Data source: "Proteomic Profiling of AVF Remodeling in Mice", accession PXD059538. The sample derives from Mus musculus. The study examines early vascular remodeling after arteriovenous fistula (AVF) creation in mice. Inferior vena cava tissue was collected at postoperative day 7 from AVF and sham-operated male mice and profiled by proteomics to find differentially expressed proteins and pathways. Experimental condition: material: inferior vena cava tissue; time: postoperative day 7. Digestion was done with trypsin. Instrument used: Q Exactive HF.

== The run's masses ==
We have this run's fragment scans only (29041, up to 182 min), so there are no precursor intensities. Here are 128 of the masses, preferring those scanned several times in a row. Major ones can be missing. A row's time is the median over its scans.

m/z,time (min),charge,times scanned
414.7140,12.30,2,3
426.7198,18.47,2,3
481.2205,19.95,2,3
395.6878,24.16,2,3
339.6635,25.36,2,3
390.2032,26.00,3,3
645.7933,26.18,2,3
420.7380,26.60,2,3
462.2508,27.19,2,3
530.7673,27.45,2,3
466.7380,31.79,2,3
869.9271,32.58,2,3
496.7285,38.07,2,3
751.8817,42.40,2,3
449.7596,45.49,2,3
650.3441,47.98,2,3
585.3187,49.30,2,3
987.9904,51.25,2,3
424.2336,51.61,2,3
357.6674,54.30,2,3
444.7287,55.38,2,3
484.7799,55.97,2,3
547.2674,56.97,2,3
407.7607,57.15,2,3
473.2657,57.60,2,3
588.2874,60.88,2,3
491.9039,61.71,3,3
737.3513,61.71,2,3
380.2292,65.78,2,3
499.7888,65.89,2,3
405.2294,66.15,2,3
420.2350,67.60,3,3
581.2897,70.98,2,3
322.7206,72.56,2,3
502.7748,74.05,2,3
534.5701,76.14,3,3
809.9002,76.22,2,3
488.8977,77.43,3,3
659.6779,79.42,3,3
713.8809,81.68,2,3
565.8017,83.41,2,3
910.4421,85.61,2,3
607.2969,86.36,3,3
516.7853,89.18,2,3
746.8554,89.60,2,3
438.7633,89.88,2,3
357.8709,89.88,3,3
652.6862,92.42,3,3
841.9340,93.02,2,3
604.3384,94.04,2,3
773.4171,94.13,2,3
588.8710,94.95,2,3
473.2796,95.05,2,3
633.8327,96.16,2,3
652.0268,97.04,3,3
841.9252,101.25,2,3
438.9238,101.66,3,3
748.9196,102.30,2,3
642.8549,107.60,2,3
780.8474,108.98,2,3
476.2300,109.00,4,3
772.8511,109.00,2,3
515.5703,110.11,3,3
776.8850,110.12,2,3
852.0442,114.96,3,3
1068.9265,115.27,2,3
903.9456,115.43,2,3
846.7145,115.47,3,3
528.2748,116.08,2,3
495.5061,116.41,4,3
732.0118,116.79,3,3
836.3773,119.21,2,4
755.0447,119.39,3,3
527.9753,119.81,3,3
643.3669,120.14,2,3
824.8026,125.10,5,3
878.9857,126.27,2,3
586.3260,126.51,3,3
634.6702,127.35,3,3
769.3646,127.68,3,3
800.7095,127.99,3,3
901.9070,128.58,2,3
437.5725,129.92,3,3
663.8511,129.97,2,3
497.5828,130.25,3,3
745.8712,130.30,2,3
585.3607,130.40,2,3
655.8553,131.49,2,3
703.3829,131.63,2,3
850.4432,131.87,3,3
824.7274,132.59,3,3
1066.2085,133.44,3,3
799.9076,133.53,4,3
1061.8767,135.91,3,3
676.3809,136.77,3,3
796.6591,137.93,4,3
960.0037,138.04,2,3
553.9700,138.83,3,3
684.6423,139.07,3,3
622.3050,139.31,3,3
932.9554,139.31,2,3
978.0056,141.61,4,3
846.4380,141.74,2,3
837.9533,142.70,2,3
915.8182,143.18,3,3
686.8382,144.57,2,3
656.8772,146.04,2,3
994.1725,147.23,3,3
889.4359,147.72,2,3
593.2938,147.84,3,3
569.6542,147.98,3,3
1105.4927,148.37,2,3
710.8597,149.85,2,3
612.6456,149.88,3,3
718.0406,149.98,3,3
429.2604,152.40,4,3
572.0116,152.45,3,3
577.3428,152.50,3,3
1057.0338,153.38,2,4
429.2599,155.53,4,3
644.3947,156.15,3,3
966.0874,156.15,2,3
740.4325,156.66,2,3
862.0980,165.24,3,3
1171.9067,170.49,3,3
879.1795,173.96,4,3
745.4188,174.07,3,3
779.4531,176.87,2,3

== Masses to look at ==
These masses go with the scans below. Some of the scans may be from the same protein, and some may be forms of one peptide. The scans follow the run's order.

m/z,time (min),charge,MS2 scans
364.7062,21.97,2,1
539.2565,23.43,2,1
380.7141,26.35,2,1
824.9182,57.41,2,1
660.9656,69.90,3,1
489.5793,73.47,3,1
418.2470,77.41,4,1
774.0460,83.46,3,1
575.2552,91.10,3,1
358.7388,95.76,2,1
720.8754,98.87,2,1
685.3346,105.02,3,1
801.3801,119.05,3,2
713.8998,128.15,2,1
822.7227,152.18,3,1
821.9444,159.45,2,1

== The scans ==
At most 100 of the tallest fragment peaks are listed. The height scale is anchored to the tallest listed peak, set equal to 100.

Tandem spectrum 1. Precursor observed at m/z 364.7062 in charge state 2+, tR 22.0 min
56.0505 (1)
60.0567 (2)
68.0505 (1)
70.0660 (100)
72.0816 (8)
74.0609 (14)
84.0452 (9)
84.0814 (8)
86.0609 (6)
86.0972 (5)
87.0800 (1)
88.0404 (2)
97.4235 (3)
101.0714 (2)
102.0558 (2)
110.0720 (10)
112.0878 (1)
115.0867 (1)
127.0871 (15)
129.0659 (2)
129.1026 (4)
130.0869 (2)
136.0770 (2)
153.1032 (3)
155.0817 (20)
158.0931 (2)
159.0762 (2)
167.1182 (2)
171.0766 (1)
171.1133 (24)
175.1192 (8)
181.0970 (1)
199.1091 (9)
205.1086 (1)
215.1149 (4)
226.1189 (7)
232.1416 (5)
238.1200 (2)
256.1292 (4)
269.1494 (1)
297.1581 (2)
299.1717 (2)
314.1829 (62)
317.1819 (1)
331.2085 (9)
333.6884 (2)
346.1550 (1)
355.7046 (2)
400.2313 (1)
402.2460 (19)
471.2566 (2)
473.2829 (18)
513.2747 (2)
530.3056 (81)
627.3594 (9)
Peptide call: TPGAAVGR, firm
Protein: Filamin-binding LIM protein 1 (Fblim1, Q71FD7)
Identified fragments: immonium P 70.0660, immonium V 72.0816, a1 74.0609, internal GA-CO 101.0714, immonium R-NH3 112.0878, internal PG-CO 127.0871, internal GA 129.0659, internal PG 155.0817, y1-NH3 158.0931, a2 171.1133, y1 175.1192, b2-H2O 181.0970, b2 199.1091, y2-NH3 215.1149, internal PGA 226.1189, y2 232.1416, b3-H2O 238.1200, b3 256.1292, internal PGAA 297.1581, internal GAAV 299.1717, y7^2+ 314.1829, y3 331.2085, precursor-H2O^2+ 355.7046, y4 402.2460, y5 473.2829, y6-NH3 513.2747, y6 530.3056, y7 627.3594

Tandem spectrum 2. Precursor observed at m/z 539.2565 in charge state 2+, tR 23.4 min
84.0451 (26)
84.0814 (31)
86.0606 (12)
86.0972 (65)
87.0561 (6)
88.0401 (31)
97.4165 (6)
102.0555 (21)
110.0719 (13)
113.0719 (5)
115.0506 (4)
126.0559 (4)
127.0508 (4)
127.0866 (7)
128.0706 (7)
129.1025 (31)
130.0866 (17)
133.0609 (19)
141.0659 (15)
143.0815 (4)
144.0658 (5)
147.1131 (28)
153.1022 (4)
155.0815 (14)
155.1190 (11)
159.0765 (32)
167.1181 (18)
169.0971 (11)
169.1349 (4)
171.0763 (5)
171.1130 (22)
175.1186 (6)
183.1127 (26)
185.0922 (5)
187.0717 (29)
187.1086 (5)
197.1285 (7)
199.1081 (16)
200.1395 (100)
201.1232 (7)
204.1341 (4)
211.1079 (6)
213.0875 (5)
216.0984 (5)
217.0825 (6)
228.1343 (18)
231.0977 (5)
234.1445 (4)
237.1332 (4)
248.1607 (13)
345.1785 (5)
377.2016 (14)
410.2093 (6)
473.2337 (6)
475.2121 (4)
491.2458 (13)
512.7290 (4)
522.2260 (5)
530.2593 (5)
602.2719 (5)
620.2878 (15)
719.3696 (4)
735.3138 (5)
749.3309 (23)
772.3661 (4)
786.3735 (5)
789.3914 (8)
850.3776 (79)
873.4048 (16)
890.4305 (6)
Peptide call: NLTEENTEK, firm
Protein: Inositol 1,4,5-triphosphate receptor associated 1 (Irag1, Q9WUX5)
Identified fragments: immonium E-H2O 84.0451, immonium K-NH3 84.0814, immonium L/I 86.0972, a1 87.0561, immonium E 102.0555, y1-H2O 129.1025, y1-NH3 130.0866, y1 147.1131, a2 200.1395, b2-NH3 211.1079, internal TE-H2O 213.0875, internal NT 216.0984, b2 228.1343, internal TE 231.0977, y3 377.2016, y4-H2O 473.2337, y4 491.2458, y5-H2O 602.2719, y5 620.2878, y6 749.3309, y7 850.3776

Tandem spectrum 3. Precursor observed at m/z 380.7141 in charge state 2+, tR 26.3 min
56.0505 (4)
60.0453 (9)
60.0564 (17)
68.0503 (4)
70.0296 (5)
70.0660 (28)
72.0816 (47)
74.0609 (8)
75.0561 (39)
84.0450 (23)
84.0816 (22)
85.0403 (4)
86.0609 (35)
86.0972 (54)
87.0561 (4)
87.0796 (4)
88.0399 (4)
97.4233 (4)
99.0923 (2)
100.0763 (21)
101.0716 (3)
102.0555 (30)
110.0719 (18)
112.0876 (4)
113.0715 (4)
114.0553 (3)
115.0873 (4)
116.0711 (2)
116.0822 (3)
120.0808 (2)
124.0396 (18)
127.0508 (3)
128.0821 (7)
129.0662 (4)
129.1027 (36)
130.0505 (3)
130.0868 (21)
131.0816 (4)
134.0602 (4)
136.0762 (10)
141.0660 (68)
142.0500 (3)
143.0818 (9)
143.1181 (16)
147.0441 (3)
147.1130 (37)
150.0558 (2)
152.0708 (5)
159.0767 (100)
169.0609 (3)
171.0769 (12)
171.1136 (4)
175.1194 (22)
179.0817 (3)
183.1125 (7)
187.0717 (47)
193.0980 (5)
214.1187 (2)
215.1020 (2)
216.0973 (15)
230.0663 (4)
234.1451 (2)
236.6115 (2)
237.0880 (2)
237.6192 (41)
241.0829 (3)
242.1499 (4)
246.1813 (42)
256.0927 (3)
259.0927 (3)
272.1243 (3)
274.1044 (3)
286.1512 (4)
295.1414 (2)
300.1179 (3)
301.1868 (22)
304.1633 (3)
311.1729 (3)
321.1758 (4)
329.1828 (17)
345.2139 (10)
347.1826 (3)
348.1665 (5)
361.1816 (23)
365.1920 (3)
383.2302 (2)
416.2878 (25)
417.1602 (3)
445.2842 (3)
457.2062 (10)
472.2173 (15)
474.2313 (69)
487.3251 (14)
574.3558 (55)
Peptide call: GESAGIVK, good
Protein: Inter alpha-trypsin inhibitor, heavy chain 4 (Itih4, A6X935)
Identified fragments: immonium S 60.0453, immonium V 72.0816, immonium E-H2O 84.0450, immonium K-NH3 84.0816, immonium L/I 86.0972, immonium E 102.0555, y1-H2O 129.1027, y1-NH3 130.0868, y1 147.1130, a2 159.0767, b2-H2O 169.0609, b2 187.0717, internal SAG 216.0973, internal AGI 242.1499, y2 246.1813, b3-H2O 256.0927, b3 274.1044, internal SAGI 329.1828, y4 416.2878, y5 487.3251, y6 574.3558

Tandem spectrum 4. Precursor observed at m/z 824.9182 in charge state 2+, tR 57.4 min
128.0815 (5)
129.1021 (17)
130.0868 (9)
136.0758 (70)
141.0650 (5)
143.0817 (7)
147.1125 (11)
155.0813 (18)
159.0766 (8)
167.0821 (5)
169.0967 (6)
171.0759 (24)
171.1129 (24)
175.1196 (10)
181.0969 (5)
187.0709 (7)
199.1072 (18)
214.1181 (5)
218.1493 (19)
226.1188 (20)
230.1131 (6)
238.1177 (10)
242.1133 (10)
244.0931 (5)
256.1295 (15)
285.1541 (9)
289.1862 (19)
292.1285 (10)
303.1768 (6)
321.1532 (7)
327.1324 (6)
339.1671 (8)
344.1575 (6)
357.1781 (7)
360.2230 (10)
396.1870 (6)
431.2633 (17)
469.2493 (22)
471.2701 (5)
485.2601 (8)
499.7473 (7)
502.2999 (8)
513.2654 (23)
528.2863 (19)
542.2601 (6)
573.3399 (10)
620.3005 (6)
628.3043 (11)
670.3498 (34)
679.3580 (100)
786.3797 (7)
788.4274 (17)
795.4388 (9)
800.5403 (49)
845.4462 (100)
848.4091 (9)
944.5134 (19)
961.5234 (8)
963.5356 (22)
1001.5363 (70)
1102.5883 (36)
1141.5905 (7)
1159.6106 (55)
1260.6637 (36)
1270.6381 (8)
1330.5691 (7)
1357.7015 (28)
Peptide call: AGYPTGTGVGSQAAAAAAK, firm
Protein: Elastin (Eln, P54320)
Identified fragments: y1-H2O 129.1021, y1-NH3 130.0868, immonium Y 136.0758, internal TG-H2O 141.0650, internal AA 143.0817, y1 147.1125, internal TG 159.0766, internal PT-CO 171.1129, internal PT-H2O 181.0969, internal PT 199.1072, internal GVG 214.1181, y2 218.1493, internal PTG-H2O 238.1177, internal PTG 256.1295, internal AAAA 285.1541, y3 289.1862, b3 292.1285, internal GSQA 344.1575, internal PTGT 357.1781, y4 360.2230, y5 431.2633, y6 502.2999, internal PTGTGV 513.2654, y7 573.3399, y16-H2O^2+ 670.3498, y16^2+ 679.3580, b9-H2O 786.3797, y9 788.4274, y10 845.4462, y11 944.5134, y12 1001.5363, y13 1102.5883, y14-H2O 1141.5905, y14 1159.6106, y15 1260.6637, y16 1357.7015

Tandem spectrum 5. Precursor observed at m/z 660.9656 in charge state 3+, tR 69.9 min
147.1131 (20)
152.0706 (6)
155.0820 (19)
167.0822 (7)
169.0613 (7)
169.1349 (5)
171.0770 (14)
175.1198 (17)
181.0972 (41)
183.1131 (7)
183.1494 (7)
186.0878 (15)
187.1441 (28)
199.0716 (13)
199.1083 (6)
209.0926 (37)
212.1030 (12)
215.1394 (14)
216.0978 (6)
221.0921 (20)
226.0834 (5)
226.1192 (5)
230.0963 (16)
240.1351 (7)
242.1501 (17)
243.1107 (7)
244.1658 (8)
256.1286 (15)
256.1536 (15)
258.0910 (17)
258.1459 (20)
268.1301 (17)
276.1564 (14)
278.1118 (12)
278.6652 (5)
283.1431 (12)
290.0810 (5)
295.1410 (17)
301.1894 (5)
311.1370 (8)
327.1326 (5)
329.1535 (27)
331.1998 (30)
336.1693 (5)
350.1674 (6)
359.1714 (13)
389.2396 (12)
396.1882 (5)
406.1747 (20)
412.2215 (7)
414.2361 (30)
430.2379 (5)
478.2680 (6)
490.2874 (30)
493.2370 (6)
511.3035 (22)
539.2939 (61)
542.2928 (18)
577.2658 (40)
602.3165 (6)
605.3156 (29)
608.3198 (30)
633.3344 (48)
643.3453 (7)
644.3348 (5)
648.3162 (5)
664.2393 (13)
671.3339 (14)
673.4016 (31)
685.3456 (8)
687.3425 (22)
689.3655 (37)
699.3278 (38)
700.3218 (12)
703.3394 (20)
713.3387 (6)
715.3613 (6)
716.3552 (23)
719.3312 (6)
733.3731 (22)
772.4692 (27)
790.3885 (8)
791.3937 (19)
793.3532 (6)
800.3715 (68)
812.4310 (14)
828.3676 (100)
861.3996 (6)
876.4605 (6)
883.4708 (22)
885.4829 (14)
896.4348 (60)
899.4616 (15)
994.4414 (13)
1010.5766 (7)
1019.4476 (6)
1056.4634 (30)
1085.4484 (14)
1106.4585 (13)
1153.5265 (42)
Peptide call: DGRPLC[+57.0215]EPC[+57.0215]YQDTLEK, firm
Protein: Filamin-binding LIM protein 1 (Fblim1, Q71FD7)
Identified fragments: y1 147.1131, y2-H2O 258.1459, y2 276.1564, b3 329.1535, b6^2+ 350.1674, y3 389.2396, b7-NH3^2+ 406.1747, y4 490.2874, b5 539.2939, y9^2+ 577.2658, y5 605.3156, internal PC[+57.0215]YQD 664.2393, a6 671.3339, b6 699.3278, y6-H2O 715.3613, y6-NH3 716.3552, y6 733.3731, a7 800.3715, b7 828.3676, y7 896.4348, y8 1056.4634, b9 1085.4484, y9 1153.5265

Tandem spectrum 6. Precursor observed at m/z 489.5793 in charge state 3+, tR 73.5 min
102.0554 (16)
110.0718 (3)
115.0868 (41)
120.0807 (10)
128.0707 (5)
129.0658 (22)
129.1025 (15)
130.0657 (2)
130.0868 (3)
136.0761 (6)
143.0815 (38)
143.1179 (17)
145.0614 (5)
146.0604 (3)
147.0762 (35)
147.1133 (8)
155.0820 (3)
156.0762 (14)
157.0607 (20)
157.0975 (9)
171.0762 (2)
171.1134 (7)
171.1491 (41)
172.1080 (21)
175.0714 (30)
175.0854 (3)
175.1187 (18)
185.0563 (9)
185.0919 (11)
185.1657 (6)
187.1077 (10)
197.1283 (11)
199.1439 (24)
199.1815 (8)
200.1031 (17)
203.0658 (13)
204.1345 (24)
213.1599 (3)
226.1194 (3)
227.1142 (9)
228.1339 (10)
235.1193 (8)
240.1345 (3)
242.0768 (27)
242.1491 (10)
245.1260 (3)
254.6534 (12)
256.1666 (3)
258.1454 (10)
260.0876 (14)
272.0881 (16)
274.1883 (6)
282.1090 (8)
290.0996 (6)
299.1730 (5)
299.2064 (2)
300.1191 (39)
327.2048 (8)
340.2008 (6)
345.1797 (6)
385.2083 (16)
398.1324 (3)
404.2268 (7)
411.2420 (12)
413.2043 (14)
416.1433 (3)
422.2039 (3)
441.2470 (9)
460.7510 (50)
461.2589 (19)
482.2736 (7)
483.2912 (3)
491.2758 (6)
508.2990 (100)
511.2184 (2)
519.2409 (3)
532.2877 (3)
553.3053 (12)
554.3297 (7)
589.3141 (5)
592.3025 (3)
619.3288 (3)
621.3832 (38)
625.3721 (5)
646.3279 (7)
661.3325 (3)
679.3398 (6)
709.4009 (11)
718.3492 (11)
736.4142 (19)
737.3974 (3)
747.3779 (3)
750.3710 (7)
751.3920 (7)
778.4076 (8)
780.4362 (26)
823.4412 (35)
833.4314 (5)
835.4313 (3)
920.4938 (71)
Peptide call: SSDSGLPSDIPHVR, firm
Protein: Trem-like transcript 1 protein (Treml1, Q8K558)
Identified fragments: immonium H 110.0718, a2 147.0762, b2-H2O 157.0607, b2 175.0714, y1 175.1187, internal SGL-H2O 240.1345, internal DSG-H2O 242.0768, y4^2+ 254.6534, internal SGL 258.1454, internal DSG 260.0876, b3-H2O 272.0881, y2 274.1883, internal PSD-H2O 282.1090, b3 290.0996, internal PSD 300.1191, y3 411.2420, internal LPSD 413.2043, b5-H2O 416.1433, y8^2+ 460.7510, y4-NH3 491.2758, y4 508.2990, y11^2+ 589.3141, y5 621.3832, y6 736.4142, y7 823.4412, y8 920.4938

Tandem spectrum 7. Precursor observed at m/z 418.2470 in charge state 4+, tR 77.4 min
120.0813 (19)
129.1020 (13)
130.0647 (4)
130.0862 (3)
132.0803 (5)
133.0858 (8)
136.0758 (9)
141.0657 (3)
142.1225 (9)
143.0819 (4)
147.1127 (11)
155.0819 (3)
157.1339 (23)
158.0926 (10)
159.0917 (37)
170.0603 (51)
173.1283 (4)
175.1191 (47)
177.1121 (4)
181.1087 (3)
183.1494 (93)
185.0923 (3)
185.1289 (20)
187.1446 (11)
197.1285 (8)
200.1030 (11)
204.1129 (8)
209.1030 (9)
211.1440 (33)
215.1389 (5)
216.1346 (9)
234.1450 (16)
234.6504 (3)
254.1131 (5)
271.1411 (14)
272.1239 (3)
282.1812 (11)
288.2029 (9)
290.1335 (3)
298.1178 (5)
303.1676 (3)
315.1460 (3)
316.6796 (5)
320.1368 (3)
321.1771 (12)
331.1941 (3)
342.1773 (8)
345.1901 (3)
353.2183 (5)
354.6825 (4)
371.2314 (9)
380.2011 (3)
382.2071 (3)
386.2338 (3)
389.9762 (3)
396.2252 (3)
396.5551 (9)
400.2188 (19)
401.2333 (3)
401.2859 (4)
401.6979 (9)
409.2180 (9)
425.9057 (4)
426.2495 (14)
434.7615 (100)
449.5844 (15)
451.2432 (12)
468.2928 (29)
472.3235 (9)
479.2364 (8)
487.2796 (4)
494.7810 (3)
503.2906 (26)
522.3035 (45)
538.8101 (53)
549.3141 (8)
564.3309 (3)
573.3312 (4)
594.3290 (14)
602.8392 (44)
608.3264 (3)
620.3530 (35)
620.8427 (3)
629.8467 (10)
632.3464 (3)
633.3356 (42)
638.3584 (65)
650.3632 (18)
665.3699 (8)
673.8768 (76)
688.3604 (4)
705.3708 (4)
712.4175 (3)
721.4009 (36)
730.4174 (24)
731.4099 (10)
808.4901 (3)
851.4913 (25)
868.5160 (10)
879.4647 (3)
Peptide call: LPLAAQAHPFRPPVR, firm
Protein: Inter alpha-trypsin inhibitor, heavy chain 4 (Itih4, A6X935)
Identified fragments: immonium F 120.0813, internal AA 143.0819, internal LA-CO 157.1339, y1-NH3 158.0926, y1 175.1191, internal AH-CO 181.1087, a2 183.1494, internal LA 185.1289, internal PV 197.1285, internal AQ 200.1030, internal AH 209.1030, b2 211.1440, y4^2+ 234.6504, internal AAQ 271.1411, internal PLA 282.1812, internal AAQA 342.1773, internal PLAA 353.2183, y6^2+ 386.2338, y14^4+ 389.9762, y11^3+ 425.9057, y7-NH3^2+ 426.2495, y7^2+ 434.7615, y12^3+ 449.5844, y4 468.2928, y13^3+ 487.2796, y8-NH3^2+ 494.7810, y8^2+ 503.2906, y9^2+ 538.8101, y10-NH3^2+ 594.3290, y10^2+ 602.8392, y11-NH3^2+ 629.8467, y11^2+ 638.3584, b12^2+ 650.3632, y12^2+ 673.8768, y13^2+ 730.4174, y7-NH3 851.4913, y7 868.5160

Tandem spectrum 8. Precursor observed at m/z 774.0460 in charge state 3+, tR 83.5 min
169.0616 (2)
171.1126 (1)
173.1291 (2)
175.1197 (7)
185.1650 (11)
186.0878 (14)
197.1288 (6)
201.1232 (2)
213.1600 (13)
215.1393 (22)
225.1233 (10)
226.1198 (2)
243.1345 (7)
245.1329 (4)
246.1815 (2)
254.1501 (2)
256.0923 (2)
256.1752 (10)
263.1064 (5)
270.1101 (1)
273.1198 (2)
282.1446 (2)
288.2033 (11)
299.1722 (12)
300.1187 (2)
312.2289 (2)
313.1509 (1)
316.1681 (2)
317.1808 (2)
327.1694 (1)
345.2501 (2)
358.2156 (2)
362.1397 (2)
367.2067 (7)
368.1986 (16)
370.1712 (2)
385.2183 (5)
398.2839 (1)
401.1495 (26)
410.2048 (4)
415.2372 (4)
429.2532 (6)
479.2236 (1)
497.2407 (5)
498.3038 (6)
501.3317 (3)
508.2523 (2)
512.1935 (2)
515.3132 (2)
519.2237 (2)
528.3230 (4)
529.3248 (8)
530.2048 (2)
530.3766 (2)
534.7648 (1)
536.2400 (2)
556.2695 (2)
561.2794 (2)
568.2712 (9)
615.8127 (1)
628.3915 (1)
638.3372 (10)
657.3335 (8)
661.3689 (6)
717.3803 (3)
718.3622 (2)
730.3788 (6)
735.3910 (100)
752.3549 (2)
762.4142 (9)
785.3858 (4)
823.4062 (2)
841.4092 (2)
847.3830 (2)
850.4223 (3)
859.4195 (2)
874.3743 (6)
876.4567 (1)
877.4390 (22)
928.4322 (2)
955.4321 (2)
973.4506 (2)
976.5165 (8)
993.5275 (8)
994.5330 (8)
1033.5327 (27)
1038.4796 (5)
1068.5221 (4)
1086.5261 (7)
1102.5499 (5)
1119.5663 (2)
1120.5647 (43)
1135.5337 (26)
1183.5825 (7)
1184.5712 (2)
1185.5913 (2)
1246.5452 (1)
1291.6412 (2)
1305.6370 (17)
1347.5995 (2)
Peptide call: LVVC[+57.0215]GPSQSTGVPGMDPPSAAHR, firm
Protein: Trem-like transcript 1 protein (Treml1, Q8K558)
Identified fragments: y1 175.1197, a2 185.1650, b2 213.1600, internal GVP 254.1501, internal PPS 282.1446, b3 312.2289, internal PSQ 313.1509, internal PSAA 327.1694, y7^2+ 368.1986, internal GPSQ 370.1712, internal PGMD 401.1495, internal PPSAAH 561.2794, y11^2+ 568.2712, y6 638.3372, y7-H2O 717.3803, y7-NH3 718.3622, y7 735.3910, y8 850.4223, y10 1038.4796, b11-H2O 1068.5221, b11 1086.5261, y11 1135.5337, b12 1185.5913

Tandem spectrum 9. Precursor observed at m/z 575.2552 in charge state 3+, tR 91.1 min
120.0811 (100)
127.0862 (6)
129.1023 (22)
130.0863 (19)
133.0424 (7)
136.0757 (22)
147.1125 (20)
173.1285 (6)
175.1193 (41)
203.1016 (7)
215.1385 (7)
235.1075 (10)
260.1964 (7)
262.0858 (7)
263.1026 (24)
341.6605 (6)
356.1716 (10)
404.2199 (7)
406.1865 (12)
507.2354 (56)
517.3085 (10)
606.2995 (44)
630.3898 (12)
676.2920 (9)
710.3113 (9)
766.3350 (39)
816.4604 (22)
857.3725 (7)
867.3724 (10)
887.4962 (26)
Peptide call: AFHPPC[+57.0215]FTC[+57.0215]VTC[+57.0215]AR, firm
Protein: Filamin-binding LIM protein 1 (Fblim1, Q71FD7)
Identified fragments: immonium F 120.0811, immonium C(cam) 133.0424, y1 175.1193, internal TC[+57.0215] 262.0858, b3 356.1716, y3 406.1865, y4 507.2354, y5 606.2995, y11-NH3^2+ 676.2920, b6 710.3113, y6 766.3350, b7 857.3725, y7 867.3724
Likely co-fragmented peptide: FDAGELITQR (2+, m/z 575.30): b2 263.1026, y4 517.3085, y5 630.3898, y7 816.4604, y8 887.4962

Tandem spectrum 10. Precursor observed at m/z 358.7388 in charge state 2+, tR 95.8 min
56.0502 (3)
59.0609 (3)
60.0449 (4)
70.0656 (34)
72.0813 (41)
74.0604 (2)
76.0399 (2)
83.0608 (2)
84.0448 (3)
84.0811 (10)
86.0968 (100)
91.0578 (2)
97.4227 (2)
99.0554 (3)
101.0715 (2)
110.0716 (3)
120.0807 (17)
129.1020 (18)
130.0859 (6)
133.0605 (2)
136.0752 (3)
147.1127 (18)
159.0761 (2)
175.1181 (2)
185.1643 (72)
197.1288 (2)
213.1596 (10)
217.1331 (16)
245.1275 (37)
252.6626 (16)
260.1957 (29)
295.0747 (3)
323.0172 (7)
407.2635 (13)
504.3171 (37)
Peptide call: not identified

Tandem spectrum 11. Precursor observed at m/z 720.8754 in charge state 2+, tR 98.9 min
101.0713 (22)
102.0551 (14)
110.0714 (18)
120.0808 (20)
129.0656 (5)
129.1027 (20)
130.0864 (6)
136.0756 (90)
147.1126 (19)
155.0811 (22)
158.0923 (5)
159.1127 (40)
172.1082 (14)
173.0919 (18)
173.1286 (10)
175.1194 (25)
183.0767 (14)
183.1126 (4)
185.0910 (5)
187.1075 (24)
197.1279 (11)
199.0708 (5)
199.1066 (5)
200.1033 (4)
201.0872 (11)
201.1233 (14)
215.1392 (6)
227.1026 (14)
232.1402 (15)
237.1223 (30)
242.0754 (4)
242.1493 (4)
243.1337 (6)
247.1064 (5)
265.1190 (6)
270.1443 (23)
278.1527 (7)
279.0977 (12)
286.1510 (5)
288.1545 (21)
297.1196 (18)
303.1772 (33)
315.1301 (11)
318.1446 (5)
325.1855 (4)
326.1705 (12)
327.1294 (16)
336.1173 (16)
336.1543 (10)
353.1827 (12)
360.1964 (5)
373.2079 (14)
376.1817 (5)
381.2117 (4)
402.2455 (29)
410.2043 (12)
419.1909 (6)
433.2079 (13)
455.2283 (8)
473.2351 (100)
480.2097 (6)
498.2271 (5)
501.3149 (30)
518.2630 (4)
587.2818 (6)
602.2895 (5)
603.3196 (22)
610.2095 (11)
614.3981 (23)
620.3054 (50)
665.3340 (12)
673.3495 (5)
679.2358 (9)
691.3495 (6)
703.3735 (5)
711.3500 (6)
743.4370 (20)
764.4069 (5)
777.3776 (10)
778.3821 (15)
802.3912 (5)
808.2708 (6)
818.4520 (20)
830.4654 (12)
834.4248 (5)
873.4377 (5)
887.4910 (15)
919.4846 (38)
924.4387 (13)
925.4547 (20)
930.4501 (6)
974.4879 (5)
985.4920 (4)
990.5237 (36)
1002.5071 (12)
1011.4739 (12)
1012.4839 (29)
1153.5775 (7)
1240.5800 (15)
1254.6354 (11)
Peptide call: SVTYATVVFPGGDK, firm
Protein: Trem-like transcript 1 protein (Treml1, Q8K558)
Identified fragments: immonium F 120.0808, y1-H2O 129.1027, y1-NH3 130.0864, immonium Y 136.0756, y1 147.1126, a2 159.1127, b2 187.1075, b3-H2O 270.1443, b3 288.1545, internal TYA-H2O 318.1446, internal PGGD 327.1294, internal TYA 336.1543, y4 376.1817, b4-H2O 433.2079, y5-H2O 455.2283, y5 473.2351, y6-H2O 602.2895, y6 620.3054, y9 919.4846, y10 990.5237, y11 1153.5775, y12 1254.6354
Likely co-fragmented peptide: QADLSFSSPVEMK (2+, m/z 719.85): b2 200.1033, y2 278.1527, b3 315.1301, y5 603.3196, y7 777.3776, y9 1011.4739

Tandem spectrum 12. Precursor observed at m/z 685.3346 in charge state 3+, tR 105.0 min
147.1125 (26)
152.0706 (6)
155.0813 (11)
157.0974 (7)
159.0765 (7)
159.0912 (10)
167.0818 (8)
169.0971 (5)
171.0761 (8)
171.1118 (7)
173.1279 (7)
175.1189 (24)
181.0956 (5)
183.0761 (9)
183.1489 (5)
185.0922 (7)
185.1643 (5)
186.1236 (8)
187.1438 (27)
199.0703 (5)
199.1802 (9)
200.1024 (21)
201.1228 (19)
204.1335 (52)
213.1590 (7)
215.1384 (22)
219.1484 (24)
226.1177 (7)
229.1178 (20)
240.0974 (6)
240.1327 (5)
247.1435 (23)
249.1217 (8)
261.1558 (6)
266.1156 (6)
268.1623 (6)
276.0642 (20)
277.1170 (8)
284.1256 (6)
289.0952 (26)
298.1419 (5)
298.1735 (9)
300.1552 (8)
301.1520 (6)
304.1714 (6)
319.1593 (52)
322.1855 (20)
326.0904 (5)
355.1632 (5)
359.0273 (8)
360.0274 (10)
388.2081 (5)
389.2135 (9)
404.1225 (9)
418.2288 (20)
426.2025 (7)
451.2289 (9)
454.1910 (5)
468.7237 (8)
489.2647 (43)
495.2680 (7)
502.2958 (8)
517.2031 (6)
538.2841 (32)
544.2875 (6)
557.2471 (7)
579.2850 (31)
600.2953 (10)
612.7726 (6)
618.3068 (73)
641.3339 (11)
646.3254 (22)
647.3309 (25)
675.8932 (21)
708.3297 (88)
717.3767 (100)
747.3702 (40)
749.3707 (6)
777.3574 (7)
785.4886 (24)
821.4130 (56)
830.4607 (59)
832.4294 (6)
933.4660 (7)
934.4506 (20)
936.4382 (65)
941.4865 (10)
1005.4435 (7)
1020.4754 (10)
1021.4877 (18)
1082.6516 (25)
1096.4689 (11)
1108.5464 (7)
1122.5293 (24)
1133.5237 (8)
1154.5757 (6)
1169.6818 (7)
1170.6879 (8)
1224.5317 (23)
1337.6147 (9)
Peptide call: ALHEQEIDC[+57.0215]QLVEAVDGK, firm
Protein: Procollagen galactosyltransferase 1 (Colgalt1, Q8K297)
Identified fragments: y1 147.1125, internal AV 171.1118, internal LV-CO 185.1643, y2-H2O 186.1236, internal ID-CO 201.1228, y2 204.1335, internal LV 213.1590, b4^2+ 226.1177, internal ID 229.1178, internal DC[+57.0215] 276.0642, internal C[+57.0215]Q 289.0952, internal VEA 300.1552, y3-H2O 301.1520, y3 319.1593, b3 322.1855, internal DC[+57.0215]Q 404.1225, y4 418.2288, b4 451.2289, b8^2+ 468.7237, y5 489.2647, internal IDC[+57.0215]Q 517.2031, b5 579.2850, y6-H2O 600.2953, b10^2+ 612.7726, y6 618.3068, b6 708.3297, y7 717.3767, b7 821.4130, y8 830.4607, b8 936.4382, y9-NH3 941.4865, b9 1096.4689, b10 1224.5317, b11 1337.6147
Likely co-fragmented peptide: QASPSIVIALAGNK (2+, m/z 684.90): b2 200.1024, y2 261.1558, y4 389.2135, y5 502.2958, y8 785.4886, y11 1082.6516, y12 1169.6818

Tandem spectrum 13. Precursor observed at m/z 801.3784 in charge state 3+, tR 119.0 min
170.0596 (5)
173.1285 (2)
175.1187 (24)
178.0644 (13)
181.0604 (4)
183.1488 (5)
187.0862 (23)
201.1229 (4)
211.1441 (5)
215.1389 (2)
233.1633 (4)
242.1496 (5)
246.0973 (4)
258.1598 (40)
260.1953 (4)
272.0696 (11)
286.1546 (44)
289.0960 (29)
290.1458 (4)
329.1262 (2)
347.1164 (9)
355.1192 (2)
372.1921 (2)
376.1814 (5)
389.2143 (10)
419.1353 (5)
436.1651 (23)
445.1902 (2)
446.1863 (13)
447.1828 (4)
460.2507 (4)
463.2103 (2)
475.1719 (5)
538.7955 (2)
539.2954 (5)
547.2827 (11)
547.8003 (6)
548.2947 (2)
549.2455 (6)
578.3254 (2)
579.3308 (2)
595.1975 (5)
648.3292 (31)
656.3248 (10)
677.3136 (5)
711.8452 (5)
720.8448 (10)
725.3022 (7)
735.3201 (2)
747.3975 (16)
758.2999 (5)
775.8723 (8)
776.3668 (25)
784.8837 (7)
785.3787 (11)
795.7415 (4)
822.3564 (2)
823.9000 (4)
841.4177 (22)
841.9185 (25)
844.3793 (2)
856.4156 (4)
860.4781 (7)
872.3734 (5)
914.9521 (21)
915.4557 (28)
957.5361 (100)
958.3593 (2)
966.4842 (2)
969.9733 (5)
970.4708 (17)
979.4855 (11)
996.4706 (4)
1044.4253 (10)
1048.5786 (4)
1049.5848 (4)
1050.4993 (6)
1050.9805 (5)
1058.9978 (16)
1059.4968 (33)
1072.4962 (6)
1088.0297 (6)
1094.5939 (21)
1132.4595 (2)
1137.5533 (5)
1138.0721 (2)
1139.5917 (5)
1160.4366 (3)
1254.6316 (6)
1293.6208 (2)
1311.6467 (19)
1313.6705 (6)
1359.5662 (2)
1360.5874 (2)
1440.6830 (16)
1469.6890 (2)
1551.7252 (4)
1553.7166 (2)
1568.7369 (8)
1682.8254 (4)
Peptide call: VWC[+57.0215]QFLQEGC[+57.0215]HPLVTSAVDR, good
Protein: Trem-like transcript 1 protein (Treml1, Q8K558)
Identified fragments: internal VT-CO 173.1285, y1 175.1187, internal PL-CO 183.1488, internal VT 201.1229, internal PL 211.1441, internal LQ 242.1496, a2 258.1598, b2 286.1546, internal C[+57.0215]Q 289.0960, y2 290.1458, internal WC[+57.0215] 347.1164, internal GC[+57.0215]H 355.1192, y3 389.2143, internal C[+57.0215]QF 436.1651, b3 446.1863, y4 460.2507, internal WC[+57.0215]Q 475.1719, y10-H2O^2+ 538.7955, y5 547.2827, y10^2+ 547.8003, internal C[+57.0215]QFL 549.2455, y6 648.3292, y12^2+ 656.3248, y13-H2O^2+ 711.8452, y13^2+ 720.8448, y7 747.3975, y14-H2O^2+ 775.8723, y14-NH3^2+ 776.3668, y14^2+ 784.8837, y14^2+ M+1 785.3787, y15^2+ 841.4177, y15^2+ M+1 841.9185, y8 860.4781, y16^2+ 914.9521, y16^2+ M+1 915.4557, y9 957.5361, y17-H2O^2+ 969.9733, y17-NH3^2+ 970.4708, y18^2+ 1058.9978, y18^2+ M+1 1059.4968, y10 1094.5939, y11 1254.6316, y12 1311.6467, y13 1440.6830, y14-NH3 1551.7252, y14 1568.7369

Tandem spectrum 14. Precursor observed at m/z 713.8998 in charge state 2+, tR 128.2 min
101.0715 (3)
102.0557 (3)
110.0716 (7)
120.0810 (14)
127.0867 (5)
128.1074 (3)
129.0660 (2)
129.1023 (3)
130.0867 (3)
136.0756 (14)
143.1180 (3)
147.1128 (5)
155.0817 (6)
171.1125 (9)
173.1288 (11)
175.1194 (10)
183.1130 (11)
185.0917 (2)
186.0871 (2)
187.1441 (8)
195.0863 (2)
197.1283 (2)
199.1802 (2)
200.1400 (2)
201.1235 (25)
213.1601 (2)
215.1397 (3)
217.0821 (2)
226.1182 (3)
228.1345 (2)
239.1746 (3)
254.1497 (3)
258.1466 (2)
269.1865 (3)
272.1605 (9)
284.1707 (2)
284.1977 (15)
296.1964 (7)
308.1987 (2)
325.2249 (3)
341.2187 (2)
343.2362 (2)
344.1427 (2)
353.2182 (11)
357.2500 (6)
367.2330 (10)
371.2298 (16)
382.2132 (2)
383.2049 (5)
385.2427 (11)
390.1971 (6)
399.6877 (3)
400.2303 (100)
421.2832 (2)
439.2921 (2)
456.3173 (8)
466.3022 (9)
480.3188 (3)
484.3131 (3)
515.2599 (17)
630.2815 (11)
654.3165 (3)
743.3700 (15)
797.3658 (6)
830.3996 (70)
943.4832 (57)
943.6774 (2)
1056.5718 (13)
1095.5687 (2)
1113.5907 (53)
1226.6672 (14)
Peptide call: VTIGLLSLDDPQR, firm
Protein: Inter alpha-trypsin inhibitor, heavy chain 4 (Itih4, A6X935)
Identified fragments: immonium Q 101.0715, internal IG-CO 143.1180, internal IG 171.1125, a2 173.1288, y1 175.1194, b2-H2O 183.1130, internal TI-CO 187.1441, internal TI-H2O 197.1283, b2 201.1235, internal TI 215.1397, internal PQ 226.1182, internal TIG-H2O 254.1497, internal TIG 272.1605, internal IGL 284.1977, b3-H2O 296.1964, a4 343.2362, internal LDD 344.1427, b4-H2O 353.2182, b4 371.2298, y3-NH3 383.2049, internal TIGL 385.2427, y3 400.2303, a5 456.3173, b5-H2O 466.3022, b5 484.3131, y4 515.2599, y5 630.2815, y6 743.3700, y7 830.3996, y8 943.4832, y9 1056.5718, y10-H2O 1095.5687, y10 1113.5907, y11 1226.6672

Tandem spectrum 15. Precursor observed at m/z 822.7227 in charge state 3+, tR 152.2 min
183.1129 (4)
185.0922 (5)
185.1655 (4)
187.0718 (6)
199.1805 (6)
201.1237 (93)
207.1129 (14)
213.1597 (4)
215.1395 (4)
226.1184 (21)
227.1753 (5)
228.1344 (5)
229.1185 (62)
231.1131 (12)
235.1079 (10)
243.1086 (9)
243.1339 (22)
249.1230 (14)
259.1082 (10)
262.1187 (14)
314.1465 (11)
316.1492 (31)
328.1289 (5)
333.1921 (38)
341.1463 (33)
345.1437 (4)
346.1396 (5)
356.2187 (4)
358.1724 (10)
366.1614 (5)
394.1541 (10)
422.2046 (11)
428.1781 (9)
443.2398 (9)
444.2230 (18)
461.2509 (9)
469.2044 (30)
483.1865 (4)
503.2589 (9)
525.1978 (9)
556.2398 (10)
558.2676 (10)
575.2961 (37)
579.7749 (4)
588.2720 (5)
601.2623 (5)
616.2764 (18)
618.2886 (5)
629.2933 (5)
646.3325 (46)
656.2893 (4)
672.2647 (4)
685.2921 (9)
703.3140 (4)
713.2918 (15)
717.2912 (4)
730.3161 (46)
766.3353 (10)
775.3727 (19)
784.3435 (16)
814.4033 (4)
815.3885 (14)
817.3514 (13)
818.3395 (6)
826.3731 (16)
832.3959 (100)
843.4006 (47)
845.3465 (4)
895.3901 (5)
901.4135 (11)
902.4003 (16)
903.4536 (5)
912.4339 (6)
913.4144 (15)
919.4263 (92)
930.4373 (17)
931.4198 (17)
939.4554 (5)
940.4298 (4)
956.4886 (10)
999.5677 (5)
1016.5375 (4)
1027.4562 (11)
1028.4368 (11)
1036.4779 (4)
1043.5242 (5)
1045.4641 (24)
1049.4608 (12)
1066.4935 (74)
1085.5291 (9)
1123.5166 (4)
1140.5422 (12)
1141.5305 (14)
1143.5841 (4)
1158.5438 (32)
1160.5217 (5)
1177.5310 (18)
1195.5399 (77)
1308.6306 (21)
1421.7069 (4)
Peptide call: DLSPQDQFNLIEFSGEANQWK, firm
Protein: Inter alpha-trypsin inhibitor, heavy chain 4 (Itih4, A6X935)
Identified fragments: internal SP 185.0922, internal GE 187.0718, internal LI-CO 199.1805, a2 201.1237, internal FS-CO 207.1129, internal IE-CO 215.1395, internal PQ 226.1184, internal LI 227.1753, internal NL 228.1344, b2 229.1185, internal FS 235.1079, internal NQ 243.1086, internal IE 243.1339, internal FN 262.1187, internal ANQ 314.1465, b3 316.1492, y2 333.1921, internal PQD 341.1463, internal SGEA 345.1437, internal LIE 356.2187, internal SPQD 428.1781, y3-H2O 443.2398, y3-NH3 444.2230, y3 461.2509, internal PQDQ 469.2044, internal QFNL 503.2589, y4-NH3 558.2676, y4 575.2961, internal PQDQF 616.2764, y5 646.3325, b6 656.2893, internal PQDQFN 730.3161, b7-H2O 766.3353, y6 775.3727, b7 784.3435, y7 832.3959, y8-H2O 901.4135, y8-NH3 902.4003, b8-H2O 913.4144, y8 919.4263, b8 931.4198, b9-H2O 1027.4562, b9-NH3 1028.4368, b9 1045.4641, y9-NH3 1049.4608, y9 1066.4935, b10-H2O 1140.5422, b10 1158.5438, y10-H2O 1177.5310, y10 1195.5399, y11 1308.6306, y12 1421.7069

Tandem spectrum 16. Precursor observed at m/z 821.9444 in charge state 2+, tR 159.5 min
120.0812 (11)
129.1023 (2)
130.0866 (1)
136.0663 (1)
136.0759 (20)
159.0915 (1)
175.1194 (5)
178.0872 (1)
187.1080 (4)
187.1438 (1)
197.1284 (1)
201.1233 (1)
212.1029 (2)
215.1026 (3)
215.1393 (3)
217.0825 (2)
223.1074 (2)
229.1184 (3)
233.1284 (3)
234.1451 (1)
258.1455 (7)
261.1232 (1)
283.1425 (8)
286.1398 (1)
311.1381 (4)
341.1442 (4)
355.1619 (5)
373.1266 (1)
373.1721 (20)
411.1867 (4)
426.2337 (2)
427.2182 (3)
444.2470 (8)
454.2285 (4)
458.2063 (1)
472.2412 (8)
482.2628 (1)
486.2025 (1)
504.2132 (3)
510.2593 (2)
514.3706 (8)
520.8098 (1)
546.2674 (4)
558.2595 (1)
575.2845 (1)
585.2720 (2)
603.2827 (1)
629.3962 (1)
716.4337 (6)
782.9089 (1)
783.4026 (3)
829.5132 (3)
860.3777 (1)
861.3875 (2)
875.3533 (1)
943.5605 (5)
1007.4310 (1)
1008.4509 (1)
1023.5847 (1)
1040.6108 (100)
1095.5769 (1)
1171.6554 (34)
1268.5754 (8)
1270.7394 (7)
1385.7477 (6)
Peptide call: SGLDVMPNISDILLR, firm
Protein: Inositol 1,4,5-triphosphate receptor associated 1 (Irag1, Q9WUX5)
Identified fragments: y1 175.1194, internal DV-CO 187.1080, internal IS 201.1233, internal PN 212.1029, internal DV 215.1026, internal LD 229.1184, b3 258.1455, internal GLD 286.1398, b4-H2O 355.1619, b4 373.1721, a5 444.2470, b5-H2O 454.2285, b5 472.2412, y4 514.3706, y9^2+ 520.8098, a6 575.2845, b6-H2O 585.2720, b6 603.2827, y5 629.3962, y6 716.4337, y7 829.5132, y8 943.5605, y9-NH3 1023.5847, y9 1040.6108, y10 1171.6554, y12 1385.7477

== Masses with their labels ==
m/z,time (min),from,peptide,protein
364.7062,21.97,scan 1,TPGAAVGR,Fblim1
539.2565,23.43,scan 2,NLTEENTEK,Irag1
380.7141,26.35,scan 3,GESAGIVK,Itih4
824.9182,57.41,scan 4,AGYPTGTGVGSQAAAAAAK,Eln
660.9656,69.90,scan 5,DGRPLC[+57.0215]EPC[+57.0215]YQDTLEK,Fblim1
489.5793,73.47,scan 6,SSDSGLPSDIPHVR,Treml1
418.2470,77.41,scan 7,LPLAAQAHPFRPPVR,Itih4
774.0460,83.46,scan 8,LVVC[+57.0215]GPSQSTGVPGMDPPSAAHR,Treml1
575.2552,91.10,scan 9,AFHPPC[+57.0215]FTC[+57.0215]VTC[+57.0215]AR,Fblim1
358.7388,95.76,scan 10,unknown,-
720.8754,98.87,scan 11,SVTYATVVFPGGDK,Treml1
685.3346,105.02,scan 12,ALHEQEIDC[+57.0215]QLVEAVDGK,Colgalt1
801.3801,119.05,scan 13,VWC[+57.0215]QFLQEGC[+57.0215]HPLVTSAVDR,Treml1
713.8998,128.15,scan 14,VTIGLLSLDDPQR,Itih4
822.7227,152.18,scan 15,DLSPQDQFNLIEFSGEANQWK,Itih4
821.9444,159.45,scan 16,SGLDVMPNISDILLR,Irag1

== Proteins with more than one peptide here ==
- Scans 1, 5 and 9: 3 peptides of Filamin-binding LIM protein 1 (Fblim1, Q71FD7). These scans cover residues 50-57, 229-244 and 263-276 of its 375 residues.
- Scans 2 and 16: 2 peptides of Inositol 1,4,5-triphosphate receptor associated 1 (Irag1, Q9WUX5). These scans cover residues 485-499 and 549-557 of its 899 residues.
- Scans 3, 7, 14 and 15: 4 peptides of Inter alpha-trypsin inhibitor, heavy chain 4 (Itih4, A6X935). These scans cover residues 112-119, 303-323, 618-632 and 855-867 of its 942 residues.
- Scans 6, 8, 11 and 13: 4 peptides of Trem-like transcript 1 protein (Treml1, Q8K558). These scans cover residues 51-70, 205-241 and 283-296 of its 317 residues.